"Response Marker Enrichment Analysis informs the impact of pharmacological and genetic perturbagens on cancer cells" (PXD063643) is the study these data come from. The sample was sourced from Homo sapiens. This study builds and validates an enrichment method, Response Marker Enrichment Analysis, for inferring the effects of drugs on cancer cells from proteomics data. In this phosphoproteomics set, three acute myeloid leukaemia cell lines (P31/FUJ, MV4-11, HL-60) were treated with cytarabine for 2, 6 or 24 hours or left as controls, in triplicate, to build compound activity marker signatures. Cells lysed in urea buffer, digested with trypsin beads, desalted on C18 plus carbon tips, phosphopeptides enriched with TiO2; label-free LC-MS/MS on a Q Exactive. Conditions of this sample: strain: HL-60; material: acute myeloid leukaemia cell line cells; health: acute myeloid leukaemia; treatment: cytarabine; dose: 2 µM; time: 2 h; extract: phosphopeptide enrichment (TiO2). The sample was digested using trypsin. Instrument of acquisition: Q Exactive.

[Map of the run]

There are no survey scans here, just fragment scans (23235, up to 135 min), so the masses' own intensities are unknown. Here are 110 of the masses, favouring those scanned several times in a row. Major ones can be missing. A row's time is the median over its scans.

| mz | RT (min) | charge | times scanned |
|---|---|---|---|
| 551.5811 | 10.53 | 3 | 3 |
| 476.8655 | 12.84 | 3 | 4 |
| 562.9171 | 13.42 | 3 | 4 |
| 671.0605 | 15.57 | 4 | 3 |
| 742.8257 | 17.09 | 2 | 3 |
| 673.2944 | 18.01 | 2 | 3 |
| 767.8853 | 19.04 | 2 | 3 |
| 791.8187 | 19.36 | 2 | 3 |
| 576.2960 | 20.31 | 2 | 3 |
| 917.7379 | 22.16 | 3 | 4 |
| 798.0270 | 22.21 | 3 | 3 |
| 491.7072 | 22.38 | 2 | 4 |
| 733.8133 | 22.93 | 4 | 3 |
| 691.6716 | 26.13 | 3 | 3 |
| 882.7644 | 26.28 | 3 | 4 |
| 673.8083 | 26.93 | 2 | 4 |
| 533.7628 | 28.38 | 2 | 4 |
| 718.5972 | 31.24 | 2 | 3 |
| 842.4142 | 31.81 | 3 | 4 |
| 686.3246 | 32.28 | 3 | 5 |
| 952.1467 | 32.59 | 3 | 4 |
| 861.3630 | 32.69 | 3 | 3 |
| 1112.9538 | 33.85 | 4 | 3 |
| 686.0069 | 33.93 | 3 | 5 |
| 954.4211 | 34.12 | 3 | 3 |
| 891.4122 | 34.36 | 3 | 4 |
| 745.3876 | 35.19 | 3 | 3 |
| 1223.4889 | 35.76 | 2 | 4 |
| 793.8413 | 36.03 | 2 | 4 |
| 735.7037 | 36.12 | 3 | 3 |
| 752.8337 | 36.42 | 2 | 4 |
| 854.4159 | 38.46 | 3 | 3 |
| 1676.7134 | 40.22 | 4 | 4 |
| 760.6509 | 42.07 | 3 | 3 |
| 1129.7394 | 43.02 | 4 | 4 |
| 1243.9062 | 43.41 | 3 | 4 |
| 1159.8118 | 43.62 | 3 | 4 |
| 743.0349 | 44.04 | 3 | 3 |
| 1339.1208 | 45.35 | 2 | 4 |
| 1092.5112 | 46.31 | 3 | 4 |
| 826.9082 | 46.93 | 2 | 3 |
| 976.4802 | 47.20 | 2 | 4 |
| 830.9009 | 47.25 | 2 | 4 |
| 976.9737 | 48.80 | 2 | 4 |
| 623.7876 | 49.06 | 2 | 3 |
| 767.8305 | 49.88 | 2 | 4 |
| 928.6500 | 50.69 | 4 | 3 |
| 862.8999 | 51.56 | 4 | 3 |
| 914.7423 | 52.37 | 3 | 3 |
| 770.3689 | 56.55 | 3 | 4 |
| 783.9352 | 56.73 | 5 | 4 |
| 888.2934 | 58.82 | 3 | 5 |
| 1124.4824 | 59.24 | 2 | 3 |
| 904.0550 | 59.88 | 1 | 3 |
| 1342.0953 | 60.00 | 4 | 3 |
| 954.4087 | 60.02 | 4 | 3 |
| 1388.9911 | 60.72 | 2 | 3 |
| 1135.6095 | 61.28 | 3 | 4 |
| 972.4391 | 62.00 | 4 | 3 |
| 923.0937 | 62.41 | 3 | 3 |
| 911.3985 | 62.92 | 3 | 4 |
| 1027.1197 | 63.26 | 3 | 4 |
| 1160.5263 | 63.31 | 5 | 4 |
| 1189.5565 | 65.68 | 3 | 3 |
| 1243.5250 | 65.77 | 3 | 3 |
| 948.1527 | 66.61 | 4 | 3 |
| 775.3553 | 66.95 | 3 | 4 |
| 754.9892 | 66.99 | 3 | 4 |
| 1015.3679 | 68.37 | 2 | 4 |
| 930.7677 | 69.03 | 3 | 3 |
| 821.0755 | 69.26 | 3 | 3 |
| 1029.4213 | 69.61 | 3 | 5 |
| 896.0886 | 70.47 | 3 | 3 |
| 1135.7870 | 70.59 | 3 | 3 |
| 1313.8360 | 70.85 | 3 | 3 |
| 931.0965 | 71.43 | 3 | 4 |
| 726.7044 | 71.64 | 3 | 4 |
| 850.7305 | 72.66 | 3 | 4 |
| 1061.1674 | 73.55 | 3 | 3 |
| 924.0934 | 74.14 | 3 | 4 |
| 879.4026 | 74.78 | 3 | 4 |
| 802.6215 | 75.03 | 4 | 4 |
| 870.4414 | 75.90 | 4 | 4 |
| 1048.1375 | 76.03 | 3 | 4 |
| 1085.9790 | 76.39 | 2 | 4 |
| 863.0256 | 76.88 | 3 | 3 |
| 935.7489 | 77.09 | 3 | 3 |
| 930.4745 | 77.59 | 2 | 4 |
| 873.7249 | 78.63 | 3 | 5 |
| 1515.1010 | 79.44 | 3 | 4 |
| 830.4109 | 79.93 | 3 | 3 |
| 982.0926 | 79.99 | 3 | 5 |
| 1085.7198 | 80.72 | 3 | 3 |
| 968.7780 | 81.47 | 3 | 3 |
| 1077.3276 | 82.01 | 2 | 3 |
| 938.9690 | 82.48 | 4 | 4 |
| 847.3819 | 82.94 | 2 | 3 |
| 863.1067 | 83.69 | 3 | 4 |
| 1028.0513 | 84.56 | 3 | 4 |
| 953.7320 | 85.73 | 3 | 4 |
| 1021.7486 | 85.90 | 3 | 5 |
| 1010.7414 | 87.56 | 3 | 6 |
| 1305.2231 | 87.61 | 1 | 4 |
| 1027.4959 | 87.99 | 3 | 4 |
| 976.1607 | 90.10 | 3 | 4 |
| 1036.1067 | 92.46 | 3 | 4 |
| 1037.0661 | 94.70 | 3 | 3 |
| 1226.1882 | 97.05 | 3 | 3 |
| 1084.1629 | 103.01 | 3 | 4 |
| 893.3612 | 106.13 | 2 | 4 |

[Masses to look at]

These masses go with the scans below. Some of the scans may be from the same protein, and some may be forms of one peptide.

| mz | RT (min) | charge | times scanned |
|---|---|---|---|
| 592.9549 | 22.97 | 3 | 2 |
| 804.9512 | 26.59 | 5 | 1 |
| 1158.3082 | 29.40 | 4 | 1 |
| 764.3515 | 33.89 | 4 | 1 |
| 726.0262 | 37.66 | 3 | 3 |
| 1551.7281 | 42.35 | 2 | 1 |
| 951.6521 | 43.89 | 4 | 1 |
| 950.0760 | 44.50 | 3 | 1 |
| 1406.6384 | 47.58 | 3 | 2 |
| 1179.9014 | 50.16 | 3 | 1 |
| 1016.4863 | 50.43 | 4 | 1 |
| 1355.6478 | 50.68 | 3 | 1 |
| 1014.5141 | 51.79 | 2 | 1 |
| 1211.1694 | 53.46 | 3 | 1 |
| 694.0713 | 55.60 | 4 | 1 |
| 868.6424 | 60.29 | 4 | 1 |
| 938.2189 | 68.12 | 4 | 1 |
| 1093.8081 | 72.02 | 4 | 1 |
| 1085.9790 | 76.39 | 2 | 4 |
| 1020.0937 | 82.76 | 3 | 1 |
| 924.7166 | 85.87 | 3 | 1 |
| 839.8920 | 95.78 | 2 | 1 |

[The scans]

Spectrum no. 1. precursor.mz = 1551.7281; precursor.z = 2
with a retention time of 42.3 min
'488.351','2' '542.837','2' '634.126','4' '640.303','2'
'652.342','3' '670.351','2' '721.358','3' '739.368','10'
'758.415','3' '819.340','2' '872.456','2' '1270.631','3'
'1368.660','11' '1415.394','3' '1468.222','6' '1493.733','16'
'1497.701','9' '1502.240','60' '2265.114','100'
Sequence: S(ph)PGSNSKVPEIEVTVEGPNNNNPQTSAVR selected as M+1, probability 45% / SPGSNS(ph)KVPEIEVTVEGPNNNNPQTSAVR selected as M+1, probability 5% / SPGS(ph)NSKVPEIEVTVEGPNNNNPQTSAVR selected as M+1, probability 5% / something else, probability 45%
Labelled peaks for the leading candidate:
* 640.30 = b(7)-H3PO4
* 739.37 = b(8)-H3PO4
* 758.42 = y(7)
* 819.34 = b(8)-H2O
* 872.46 = y(8)
* 1368.66 = y(13)
* 1497.70 = y(14)
* 1502.24 = parent-H3PO4²⁺
* 2265.11 = y(21)

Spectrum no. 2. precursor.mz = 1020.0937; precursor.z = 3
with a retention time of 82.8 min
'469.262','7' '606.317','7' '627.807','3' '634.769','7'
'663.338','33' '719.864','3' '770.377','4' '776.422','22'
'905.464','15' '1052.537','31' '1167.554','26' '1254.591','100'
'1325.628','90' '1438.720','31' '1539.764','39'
Sequence: ASGDGES(ph)LDEDSEFTLASDFEIGHFFR, probability 30% / AS(ph)GDGESLDEDSEFTLASDFEIGHFFR, probability 30% / ASGDGESLDEDS(ph)EFTLASDFEIGHFFR, probability 30%
Labelled peaks for the leading candidate:
* 469.26 = y(3)
* 606.32 = y(4)
* 627.81 = y(10)²⁺
* 663.34 = y(5)
* 719.86 = y(12)²⁺
* 770.38 = y(13)²⁺
* 776.42 = y(6)
* 905.46 = y(7)
* 1052.54 = y(8)
* 1167.55 = y(9)
* 1254.59 = y(10)
* 1325.63 = y(11)
* 1438.72 = y(12)
* 1539.76 = y(13)

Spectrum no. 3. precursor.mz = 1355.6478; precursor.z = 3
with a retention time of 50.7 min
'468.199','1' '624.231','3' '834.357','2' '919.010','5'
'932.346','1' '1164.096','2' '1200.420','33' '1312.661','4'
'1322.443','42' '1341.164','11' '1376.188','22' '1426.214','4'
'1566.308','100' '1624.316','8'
Sequence: APES(ph)PPSADPALVAGPAEEAEC(cam)PPPRQPQPAQNVLAAPR selected as M+2, probability 45% / APESPPS(ph)ADPALVAGPAEEAEC(cam)PPPRQPQPAQNVLAAPR selected as M+2, probability 10% / something else, probability 45%
Labelled peaks for the leading candidate:
* 834.36 = b(9)-H3PO4
* 919.01 = y(17)²⁺
* 932.35 = b(9)
* 1376.19 = y(26)²⁺
* 1566.31 = y(30)²⁺

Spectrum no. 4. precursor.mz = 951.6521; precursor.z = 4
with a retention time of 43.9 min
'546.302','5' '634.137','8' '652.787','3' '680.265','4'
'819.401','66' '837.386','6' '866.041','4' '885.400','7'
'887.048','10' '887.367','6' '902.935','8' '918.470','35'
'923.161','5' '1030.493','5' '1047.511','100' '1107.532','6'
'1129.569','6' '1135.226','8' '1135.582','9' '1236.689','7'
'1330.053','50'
Sequence: REFITGDVEPTDAESEWHS(ph)ENEEEEKLAGDM(ox)K, probability 25% / REFITGDVEPTDAES(ph)EWHSENEEEEKLAGDM(ox)K, probability 25% / REFITGDVEPT(ph)DAESEWHSENEEEEKLAGDM(ox)K, probability 10% / something else, probability 40%
Labelled peaks for the leading candidate:
* 546.30 = b(4)
* 819.40 = b(7)
* 918.47 = b(8)
* 1030.49 = b(9)-NH3
* 1047.51 = b(9)
* 1330.05 = y(23)-H3PO4²⁺

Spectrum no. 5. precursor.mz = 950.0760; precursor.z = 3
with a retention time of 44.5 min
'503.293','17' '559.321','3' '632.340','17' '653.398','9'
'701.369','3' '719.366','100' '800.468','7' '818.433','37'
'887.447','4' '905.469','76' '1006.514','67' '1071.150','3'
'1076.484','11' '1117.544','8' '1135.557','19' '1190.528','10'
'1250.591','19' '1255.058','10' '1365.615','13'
Sequence: LQKPSVFGNDS(ph)DDDDETSVSESLQR, probability 98%
Labelled peaks:
* 503.29 = y(4)
* 632.34 = y(5)
* 653.40 = b(6)
* 719.37 = y(6)
* 800.47 = b(7)
* 818.43 = y(7)
* 887.45 = y(8)-H2O
* 905.47 = y(8)
* 1006.51 = y(9)
* 1117.54 = y(10)-H2O
* 1135.56 = y(10)
* 1250.59 = y(11)
* 1255.06 = y(23)-H3PO4²⁺
* 1365.62 = y(12)

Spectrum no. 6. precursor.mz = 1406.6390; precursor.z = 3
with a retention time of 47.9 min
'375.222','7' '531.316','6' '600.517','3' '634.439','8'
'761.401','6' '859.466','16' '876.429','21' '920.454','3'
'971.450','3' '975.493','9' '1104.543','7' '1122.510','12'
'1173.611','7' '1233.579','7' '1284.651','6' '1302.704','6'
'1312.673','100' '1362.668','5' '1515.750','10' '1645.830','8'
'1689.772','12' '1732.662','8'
Sequence: FKVQGEAVSNIQENTQTPTVQEES(ph)EEEEVDETGVEVK selected as M+2, probability 35% / FKVQGEAVSNIQENTQTPT(ph)VQEESEEEEVDETGVEVK selected as M+2, probability 20% / FKVQGEAVSNIQENTQT(ph)PTVQEESEEEEVDETGVEVK selected as M+2, probability 20% / something else, probability 25%
Labelled peaks for the leading candidate:
* 375.22 = y(3)
* 531.32 = y(5)
* 761.40 = y(7)
* 859.47 = b(8)
* 876.43 = y(8)
* 975.49 = y(9)
* 1104.54 = y(10)
* 1122.51 = y(20)-H3PO4²⁺
* 1173.61 = b(11)
* 1233.58 = y(11)
* 1284.65 = b(12)-NH3
* 1645.83 = b(15)

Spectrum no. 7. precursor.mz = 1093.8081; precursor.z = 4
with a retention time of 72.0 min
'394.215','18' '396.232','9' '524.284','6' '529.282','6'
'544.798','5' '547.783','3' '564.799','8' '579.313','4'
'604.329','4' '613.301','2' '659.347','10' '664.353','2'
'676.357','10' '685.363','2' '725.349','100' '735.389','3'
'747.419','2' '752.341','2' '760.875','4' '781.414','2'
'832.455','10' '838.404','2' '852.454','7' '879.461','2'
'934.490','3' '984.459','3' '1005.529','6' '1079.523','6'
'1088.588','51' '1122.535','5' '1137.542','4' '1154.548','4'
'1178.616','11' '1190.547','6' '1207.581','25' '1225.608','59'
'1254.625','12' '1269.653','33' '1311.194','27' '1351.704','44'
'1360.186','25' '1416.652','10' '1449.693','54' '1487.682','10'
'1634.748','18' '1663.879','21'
Sequence: none found

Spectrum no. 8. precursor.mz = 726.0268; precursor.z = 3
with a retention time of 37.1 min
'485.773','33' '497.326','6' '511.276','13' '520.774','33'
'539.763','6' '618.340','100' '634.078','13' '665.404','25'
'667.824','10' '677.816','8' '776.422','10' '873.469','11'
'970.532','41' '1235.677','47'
Sequence: DGLNQTTIPVS(ph)PPSTTKPSR, probability 60% / something else, probability 40%
Labelled peaks:
* 485.77 = y(9)²⁺
* 618.34 = y(12)-H3PO4²⁺
* 776.42 = y(7)
* 873.47 = y(8)
* 970.53 = y(9)
* 1235.68 = y(12)-H3PO4

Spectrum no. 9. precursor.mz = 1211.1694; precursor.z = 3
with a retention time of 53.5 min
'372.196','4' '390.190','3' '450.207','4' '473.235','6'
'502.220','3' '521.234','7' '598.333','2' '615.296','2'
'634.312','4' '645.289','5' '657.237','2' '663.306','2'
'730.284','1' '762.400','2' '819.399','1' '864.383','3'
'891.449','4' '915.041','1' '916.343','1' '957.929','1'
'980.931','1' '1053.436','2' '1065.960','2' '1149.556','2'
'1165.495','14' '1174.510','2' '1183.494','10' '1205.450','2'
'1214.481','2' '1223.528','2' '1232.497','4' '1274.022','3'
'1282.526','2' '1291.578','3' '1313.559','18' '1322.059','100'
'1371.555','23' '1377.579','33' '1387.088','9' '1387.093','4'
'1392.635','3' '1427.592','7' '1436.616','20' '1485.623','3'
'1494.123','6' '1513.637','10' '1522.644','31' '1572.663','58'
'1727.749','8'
Sequence: EFITGDVEPTDAESEWHS(ph)ENEEEEKLAGDMK, probability 85% / something else, probability 15%
Labelled peaks:
* 372.20 = b(3)-H2O
* 450.21 = y(4)
* 473.24 = b(4)-H2O
* 521.23 = y(5)
* 634.31 = y(6)
* 645.29 = b(6)-H2O
* 663.31 = b(6)
* 864.38 = y(15)-H3PO4²⁺
* 891.45 = y(8)
* 1149.56 = y(10)
* 1165.50 = y(20)-H3PO4²⁺
* 1214.48 = y(20)²⁺
* 1322.06 = b(23)-H3PO4²⁺
* 1392.64 = y(12)
* 1572.66 = y(28)-H3PO4²⁺
* 1727.75 = y(15)-H3PO4

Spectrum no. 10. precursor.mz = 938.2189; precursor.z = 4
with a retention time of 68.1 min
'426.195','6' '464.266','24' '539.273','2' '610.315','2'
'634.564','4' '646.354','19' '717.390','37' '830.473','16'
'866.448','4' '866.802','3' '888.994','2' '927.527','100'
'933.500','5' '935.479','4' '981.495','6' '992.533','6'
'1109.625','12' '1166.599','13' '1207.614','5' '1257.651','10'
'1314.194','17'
Sequence: SSSSLLAS(ph)PGHISVKEPTPSIASDIS(ph)LPIATQELR selected as M+1, probability 10% / SSSSLLASPGHISVKEPT(ph)PSIASDIS(ph)LPIATQELR selected as M+1, probability 10% / SSSSLLASPGHIS(ph)VKEPTPSIASDIS(ph)LPIATQELR selected as M+1, probability 5% / SSSSLLASPGHISVKEPTPS(ph)IASDIS(ph)LPIATQELR selected as M+1, probability 5% / something else, probability 70%
Labelled peaks for the leading candidate:
* 464.27 = y(8)²⁺
* 646.35 = y(5)
* 717.39 = y(6)
* 830.47 = y(7)
* 927.53 = y(8)
* 1109.63 = y(10)-H3PO4
* 1207.61 = y(10)
* 1257.65 = y(23)-H2O²⁺
* 1314.19 = y(24)-H2O²⁺

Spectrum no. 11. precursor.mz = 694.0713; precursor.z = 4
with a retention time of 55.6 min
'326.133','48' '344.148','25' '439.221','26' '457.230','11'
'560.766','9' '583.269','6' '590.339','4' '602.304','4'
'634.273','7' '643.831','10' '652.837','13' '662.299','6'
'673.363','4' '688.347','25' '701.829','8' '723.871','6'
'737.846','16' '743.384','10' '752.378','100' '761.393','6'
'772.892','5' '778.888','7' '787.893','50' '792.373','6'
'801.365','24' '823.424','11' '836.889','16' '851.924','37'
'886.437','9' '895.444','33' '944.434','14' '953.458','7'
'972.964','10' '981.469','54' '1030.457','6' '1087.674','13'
Sequence: (ac)-AETLSGLGDSGAAGAAALS(ph)SASSETGTRR, probability 35% / (ac)-AETLSGLGDSGAAGAAALSS(ph)ASSETGTRR, probability 20% / (ac)-AETLSGLGDSGAAGAAALSSAS(ph)SETGTRR, probability 15% / (ac)-AETLSGLGDSGAAGAAALSSASS(ph)ETGTRR, probability 15% / something else, probability 15%
Labelled peaks for the leading candidate:
* 326.13 = b(3)-H2O
* 344.15 = b(3)
* 439.22 = b(4)-H2O
* 457.23 = b(4)
* 560.77 = y(11)-H3PO4²⁺
* 583.27 = b(6)-H2O
* 590.34 = y(5)
* 652.84 = y(13)-H3PO4²⁺
* 688.35 = y(14)-H3PO4²⁺
* 701.83 = y(13)²⁺
* 723.87 = y(15)-H3PO4²⁺
* 752.38 = y(16)-H3PO4²⁺
* 787.89 = y(17)-H3PO4²⁺
* 792.37 = y(16)-H2O²⁺
* 801.37 = y(16)²⁺
* 823.42 = y(18)-H3PO4²⁺
* 836.89 = y(17)²⁺
* 851.92 = y(19)-H3PO4²⁺
* 895.44 = y(20)-H3PO4²⁺
* 944.43 = y(20)²⁺
* 981.47 = y(22)-H3PO4²⁺
* 1030.46 = b(11)

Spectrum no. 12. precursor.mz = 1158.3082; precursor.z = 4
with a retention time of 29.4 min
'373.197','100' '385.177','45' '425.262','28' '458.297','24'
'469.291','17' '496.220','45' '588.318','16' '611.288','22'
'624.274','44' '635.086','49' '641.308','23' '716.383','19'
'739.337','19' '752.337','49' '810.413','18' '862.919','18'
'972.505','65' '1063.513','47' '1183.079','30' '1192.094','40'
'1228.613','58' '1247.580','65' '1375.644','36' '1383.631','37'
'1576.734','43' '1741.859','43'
Sequence: STAILPEQQQQQQQQQQQQQQQQQQQ(deam)QQQQQQQYHIR, probability 10% / STAILPEQQQQQQQQQQQQQQQQQQ(deam)QQQQQQQQYHIR, probability 10% / STAILPEQQQQQQQQQQQQQQQQQQQQ(deam)QQQQQQYHIR, probability 5% / STAILPEQQQQQQQQQQQQQQQQQQQQQ(deam)QQQQQYHIR, probability 5% / something else, probability 70%
Labelled peaks for the leading candidate:
* 425.26 = y(3)
* 588.32 = y(4)
* 716.38 = y(5)
* 739.34 = int(PEQQQQ)
* 862.92 = y(13)-NH3²⁺
* 972.51 = y(7)
* 1063.51 = y(16)²⁺
* 1228.61 = y(9)
* 1383.63 = y(21)²⁺
* 1741.86 = y(13)

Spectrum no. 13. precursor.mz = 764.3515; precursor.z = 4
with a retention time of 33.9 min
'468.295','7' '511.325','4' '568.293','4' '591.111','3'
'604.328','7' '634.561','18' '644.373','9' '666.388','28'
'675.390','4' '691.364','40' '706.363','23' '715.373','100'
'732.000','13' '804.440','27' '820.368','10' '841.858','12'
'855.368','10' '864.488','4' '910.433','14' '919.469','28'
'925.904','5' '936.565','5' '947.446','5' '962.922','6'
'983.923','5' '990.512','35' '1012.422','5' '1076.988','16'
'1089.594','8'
Sequence: VESEES(ph)GDEEGKKHSSGIVADLSEQSLK, probability 15% / VESEESGDEEGKKHSS(ph)GIVADLSEQSLK, probability 15% / VES(ph)EESGDEEGKKHSSGIVADLSEQSLK, probability 15% / VESEESGDEEGKKHS(ph)SGIVADLSEQSLK, probability 15% / something else, probability 40%
Labelled peaks for the leading candidate:
* 604.33 = y(5)
* 691.36 = y(6)
* 804.44 = y(7)
* 919.47 = y(8)
* 990.51 = y(9)
* 1076.99 = b(21)-H3PO4²⁺
* 1089.59 = y(10)

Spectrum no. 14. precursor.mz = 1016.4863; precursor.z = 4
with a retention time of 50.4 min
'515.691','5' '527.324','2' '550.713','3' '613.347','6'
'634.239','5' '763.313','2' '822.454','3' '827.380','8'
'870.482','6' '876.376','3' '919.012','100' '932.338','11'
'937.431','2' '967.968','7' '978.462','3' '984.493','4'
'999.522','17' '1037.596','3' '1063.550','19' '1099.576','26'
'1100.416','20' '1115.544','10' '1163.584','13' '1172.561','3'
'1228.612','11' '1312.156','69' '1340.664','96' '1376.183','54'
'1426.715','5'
Sequence: APES(ph)PPSADPALVAGPAEEAEC(cam)PPPRQPQPAQNVLAAPR, probability 70% / APESPPS(ph)ADPALVAGPAEEAEC(cam)PPPRQPQPAQNVLAAPR, probability 15%
Labelled peaks for the leading candidate:
* 527.32 = y(5)
* 870.48 = y(16)²⁺
* 919.01 = y(17)²⁺
* 932.34 = b(9)
* 1063.55 = y(19)²⁺
* 1100.42 = b(11)
* 1115.54 = b(12)-H3PO4
* 1163.58 = y(21)²⁺
* 1312.16 = y(24)²⁺
* 1340.66 = y(25)²⁺
* 1376.18 = y(26)²⁺

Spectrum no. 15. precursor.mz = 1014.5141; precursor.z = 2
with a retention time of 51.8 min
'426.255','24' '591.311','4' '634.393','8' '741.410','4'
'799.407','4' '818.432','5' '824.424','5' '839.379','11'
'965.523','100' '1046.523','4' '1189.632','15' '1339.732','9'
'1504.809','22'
Sequence: S(ph)RSLPAFPTSSLLTQSQK, probability 35% / SRS(ph)LPAFPTSSLLTQSQK, probability 25% / something else, probability 40%
Labelled peaks for the leading candidate:
* 591.31 = y(5)
* 741.41 = b(7)-H3PO4
* 839.38 = b(7)
* 965.52 = parent-H3PO4²⁺
* 1189.63 = y(11)
* 1339.73 = b(13)-H3PO4
* 1504.81 = y(14)

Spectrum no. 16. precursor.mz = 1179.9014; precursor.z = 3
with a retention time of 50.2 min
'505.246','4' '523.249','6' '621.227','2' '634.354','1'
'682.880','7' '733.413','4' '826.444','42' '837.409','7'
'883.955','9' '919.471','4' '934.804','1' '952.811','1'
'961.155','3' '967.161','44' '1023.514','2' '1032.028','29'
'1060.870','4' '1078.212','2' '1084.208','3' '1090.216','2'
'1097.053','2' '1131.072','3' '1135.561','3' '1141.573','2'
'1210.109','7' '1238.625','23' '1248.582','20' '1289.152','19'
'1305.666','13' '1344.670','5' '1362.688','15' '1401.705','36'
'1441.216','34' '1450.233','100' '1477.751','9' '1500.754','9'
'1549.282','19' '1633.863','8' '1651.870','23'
Sequence: TASTPTPPQT(ph)GGGLEPQAN(deam)GETPQVAVIVRPDDR, probability 80% / something else, probability 20%
Labelled peaks:
* 634.35 = y(11)²⁺
* 682.88 = y(12)²⁺
* 733.41 = y(13)²⁺
* 826.44 = y(15)²⁺
* 883.96 = y(16)²⁺
* 919.47 = y(17)²⁺
* 1023.51 = y(19)-NH3²⁺
* 1032.03 = y(19)²⁺
* 1210.11 = y(23)²⁺
* 1238.63 = y(24)²⁺
* 1441.22 = y(28)-H3PO4²⁺
* 1633.86 = y(15)-H2O
* 1651.87 = y(15)

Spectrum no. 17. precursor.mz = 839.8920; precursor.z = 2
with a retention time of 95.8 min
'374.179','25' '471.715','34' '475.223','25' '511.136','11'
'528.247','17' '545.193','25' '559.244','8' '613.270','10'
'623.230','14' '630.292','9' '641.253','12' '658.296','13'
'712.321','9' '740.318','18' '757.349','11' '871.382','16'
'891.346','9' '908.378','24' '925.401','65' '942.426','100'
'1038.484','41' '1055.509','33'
Sequence: NNSNDIVNAIMELTM, probability 90%
Labelled peaks:
* 475.22 = y(4)-H2O
* 545.19 = b(5)
* 641.25 = b(6)-NH3
* 740.32 = b(7)-NH3
* 757.35 = b(7)
* 871.38 = b(8)
* 925.40 = b(9)-NH3
* 942.43 = b(9)
* 1038.48 = b(10)-NH3
* 1055.51 = b(10)

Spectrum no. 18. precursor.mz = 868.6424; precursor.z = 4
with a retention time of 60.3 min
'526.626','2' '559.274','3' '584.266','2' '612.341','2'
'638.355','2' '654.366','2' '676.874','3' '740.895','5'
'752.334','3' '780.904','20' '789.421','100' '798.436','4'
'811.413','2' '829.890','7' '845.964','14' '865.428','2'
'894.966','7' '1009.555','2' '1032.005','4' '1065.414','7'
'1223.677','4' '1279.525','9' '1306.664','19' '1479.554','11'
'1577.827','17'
Sequence: VEM(ox)GTSSQNDVDMSWIPQETLNQINKAS(ph)PR, probability 85% / something else, probability 15%
Labelled peaks:
* 559.27 = y(14)³⁺
* 612.34 = y(11)-H3PO4²⁺
* 654.37 = y(6)-H3PO4
* 676.87 = y(12)-H3PO4²⁺
* 740.90 = y(13)-H3PO4²⁺
* 752.33 = y(6)
* 789.42 = y(14)-H3PO4²⁺
* 829.89 = y(14)-NH3²⁺
* 845.96 = y(15)-H3PO4²⁺
* 865.43 = y(7)
* 894.97 = y(15)²⁺
* 1009.56 = y(9)-H3PO4
* 1065.41 = b(10)
* 1223.68 = y(11)-H3PO4
* 1279.53 = b(12)
* 1479.55 = b(14)-H2O
* 1577.83 = y(14)-H3PO4

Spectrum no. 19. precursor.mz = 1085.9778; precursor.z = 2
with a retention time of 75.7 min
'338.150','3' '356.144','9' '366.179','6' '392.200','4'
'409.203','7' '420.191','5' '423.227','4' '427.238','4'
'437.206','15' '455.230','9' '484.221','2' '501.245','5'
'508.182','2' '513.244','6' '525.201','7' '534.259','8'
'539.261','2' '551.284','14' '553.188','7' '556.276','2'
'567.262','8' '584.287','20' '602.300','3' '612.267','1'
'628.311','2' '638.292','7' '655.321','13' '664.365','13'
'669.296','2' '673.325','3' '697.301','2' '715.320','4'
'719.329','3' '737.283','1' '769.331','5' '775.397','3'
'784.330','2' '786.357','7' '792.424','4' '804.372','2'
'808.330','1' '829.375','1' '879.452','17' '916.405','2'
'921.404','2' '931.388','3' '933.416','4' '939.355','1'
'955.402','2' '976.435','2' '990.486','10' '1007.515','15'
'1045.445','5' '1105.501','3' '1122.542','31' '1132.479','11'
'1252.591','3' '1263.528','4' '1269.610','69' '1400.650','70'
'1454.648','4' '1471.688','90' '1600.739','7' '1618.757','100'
Sequence: ATS(ph)NVFAMFDQSQIQEFK, probability 70% / AT(ph)SNVFAMFDQSQIQEFK, probability 30%
Labelled peaks for the leading candidate:
* 423.23 = y(3)
* 534.26 = y(4)-NH3
* 551.28 = y(4)
* 664.37 = y(5)
* 673.33 = b(7)-H3PO4
* 775.40 = y(6)-NH3
* 792.42 = y(6)
* 804.37 = b(8)-H3PO4
* 879.45 = y(7)
* 990.49 = y(8)-NH3
* 1007.52 = y(8)
* 1122.54 = y(9)
* 1252.59 = y(10)-NH3
* 1269.61 = y(10)
* 1400.65 = y(11)
* 1454.65 = y(12)-NH3
* 1471.69 = y(12)
* 1600.74 = y(13)-H2O
* 1618.76 = y(13)

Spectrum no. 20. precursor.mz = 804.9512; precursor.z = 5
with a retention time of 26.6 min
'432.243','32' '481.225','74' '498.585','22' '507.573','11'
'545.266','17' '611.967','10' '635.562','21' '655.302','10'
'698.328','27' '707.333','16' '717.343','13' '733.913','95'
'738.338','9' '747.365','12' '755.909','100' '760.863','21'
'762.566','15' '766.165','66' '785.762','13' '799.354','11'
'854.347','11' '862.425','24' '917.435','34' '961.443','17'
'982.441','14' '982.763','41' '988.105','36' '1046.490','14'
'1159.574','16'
Sequence: NRPGLSYHYAHSHLAEEEGEDKEDS(ph)QPPT(ph)PVSQR, probability 30% / NRPGLSYHYAHSHLAEEEGEDKEDS(ph)QPPTPVS(ph)QR, probability 25% / something else, probability 45%
Labelled peaks for the leading candidate:
* 432.24 = y(8)-H3PO4²⁺
* 481.23 = y(8)²⁺
* 507.57 = b(13)³⁺
* 545.27 = y(9)²⁺
* 611.97 = b(16)³⁺
* 760.86 = b(13)²⁺
* 917.44 = b(16)²⁺
* 961.44 = y(8)
* 1046.49 = b(18)²⁺
* 1159.57 = b(10)

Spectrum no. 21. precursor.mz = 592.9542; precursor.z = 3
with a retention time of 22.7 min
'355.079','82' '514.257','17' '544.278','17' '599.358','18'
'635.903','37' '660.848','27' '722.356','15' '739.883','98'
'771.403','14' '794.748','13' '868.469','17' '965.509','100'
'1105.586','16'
Sequence: SISASKAS(ph)PPGDLQNPK, probability 80% / SISAS(ph)KASPPGDLQNPK, probability 5%
Labelled peaks for the leading candidate:
* 599.36 = y(5)
* 660.85 = y(13)-H3PO4²⁺
* 739.88 = y(15)-H3PO4²⁺
* 771.40 = y(7)
* 868.47 = y(8)
* 965.51 = y(9)
* 1105.59 = y(11)-H3PO4

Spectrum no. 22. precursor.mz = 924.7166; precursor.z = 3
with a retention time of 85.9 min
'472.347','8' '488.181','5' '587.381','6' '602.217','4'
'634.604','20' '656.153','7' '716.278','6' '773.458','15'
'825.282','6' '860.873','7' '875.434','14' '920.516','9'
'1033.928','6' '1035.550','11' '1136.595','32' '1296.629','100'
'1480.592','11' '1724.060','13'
Sequence: AC(cam)S(ph)PC(cam)SSQSSSSGIC(cam)TDFWDLLVK, probability 50% / AC(cam)SPC(cam)SSQSSSS(ph)GIC(cam)TDFWDLLVK, probability 5% / AC(cam)SPC(cam)SSQSSS(ph)SGIC(cam)TDFWDLLVK, probability 5% / AC(cam)SPC(cam)SSQS(ph)SSSGIC(cam)TDFWDLLVK, probability 5% / something else, probability 35%
Labelled peaks for the leading candidate:
* 472.35 = y(4)
* 587.38 = y(5)
* 656.15 = b(5)
* 773.46 = y(6)
* 920.52 = y(7)
* 1035.55 = y(8)
* 1136.60 = y(9)
* 1296.63 = y(10)

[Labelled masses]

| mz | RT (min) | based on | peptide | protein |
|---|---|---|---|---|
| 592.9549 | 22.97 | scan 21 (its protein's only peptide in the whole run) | SISASKAS(ph)PPGDLQNPK (site uncertain) | DFFA (rests on one peptide) |
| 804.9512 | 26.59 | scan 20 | NRPGLSYHYAHSHLAEEEGEDKEDS(ph)QPPT(ph)PVSQR (only a guess) | DPF2, if the peptide is right |
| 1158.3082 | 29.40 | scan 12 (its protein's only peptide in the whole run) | STAILPEQQQQQQQQQQQQQQQQQQQ(deam)QQQQQQQYHIR (only a guess) | MED12, if the peptide is right (rests on one peptide) |
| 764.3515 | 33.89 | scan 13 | VESEES(ph)GDEEGKKHSSGIVADLSEQSLK (only a guess) | PPP1R7, if the peptide is right |
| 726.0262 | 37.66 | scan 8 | DGLNQTTIPVS(ph)PPSTTKPSR (uncertain) | LARP4, if the peptide is right |
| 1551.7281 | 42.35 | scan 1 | S(ph)PGSNSKVPEIEVTVEGPNNNNPQTSAVR selected as M+1 (only a guess) | GTF2I, if the peptide is right |
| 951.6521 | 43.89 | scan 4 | REFITGDVEPTDAESEWHS(ph)ENEEEEKLAGDM(ox)K (only a guess) | NAP1L4, if the peptide is right |
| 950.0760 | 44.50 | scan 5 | LQKPSVFGNDS(ph)DDDDETSVSESLQR | NSRP1 |
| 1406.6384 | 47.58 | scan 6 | FKVQGEAVSNIQENTQTPTVQEES(ph)EEEEVDETGVEVK selected as M+2 (only a guess) | NACA, if the peptide is right |
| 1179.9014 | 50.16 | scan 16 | TASTPTPPQT(ph)GGGLEPQAN(deam)GETPQVAVIVRPDDR (uncertain) | EIF4G1, if the peptide is right |
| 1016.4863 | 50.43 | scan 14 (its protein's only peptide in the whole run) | APES(ph)PPSADPALVAGPAEEAEC(cam)PPPRQPQPAQNVLAAPR (site uncertain) | POLR2M (rests on one peptide) |
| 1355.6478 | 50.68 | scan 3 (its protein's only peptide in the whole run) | APES(ph)PPSADPALVAGPAEEAEC(cam)PPPRQPQPAQNVLAAPR selected as M+2 (only a guess) | POLR2M, if the peptide is right (rests on one peptide) |
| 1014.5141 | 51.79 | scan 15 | S(ph)RSLPAFPTSSLLTQSQK (only a guess) | LYST, if the peptide is right |
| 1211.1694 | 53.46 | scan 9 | EFITGDVEPTDAESEWHS(ph)ENEEEEKLAGDMK | NAP1L4 |
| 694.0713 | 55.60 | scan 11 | (ac)-AETLSGLGDSGAAGAAALS(ph)SASSETGTRR (site uncertain) | SAFB |
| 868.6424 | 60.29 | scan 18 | VEM(ox)GTSSQNDVDMSWIPQETLNQINKAS(ph)PR | SSR1 |
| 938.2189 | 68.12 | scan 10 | SSSSLLAS(ph)PGHISVKEPTPSIASDIS(ph)LPIATQELR selected as M+1 (only a guess) | ESYT2, if the peptide is right |
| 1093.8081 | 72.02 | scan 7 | unknown | - |
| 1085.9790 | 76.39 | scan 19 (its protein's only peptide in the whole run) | ATS(ph)NVFAMFDQSQIQEFK (site uncertain) | MYL9 (or a close relative) (rests on one peptide) |
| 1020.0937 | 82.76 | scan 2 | ASGDGES(ph)LDEDSEFTLASDFEIGHFFR (site uncertain) | NAP1L4 |
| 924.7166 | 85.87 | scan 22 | AC(cam)S(ph)PC(cam)SSQSSSSGIC(cam)TDFWDLLVK (only a guess) | HUWE1, if the peptide is right |
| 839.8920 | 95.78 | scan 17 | NNSNDIVNAIMELTM | NACA |

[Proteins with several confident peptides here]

- Scans 2 and 9: 2 peptides of Nucleosome assembly protein 1-like 4 (NAP1L4, Q99733). These scans cover residues 108-138 and 298-324 of its 375 residues. Scan 4 may belong here too.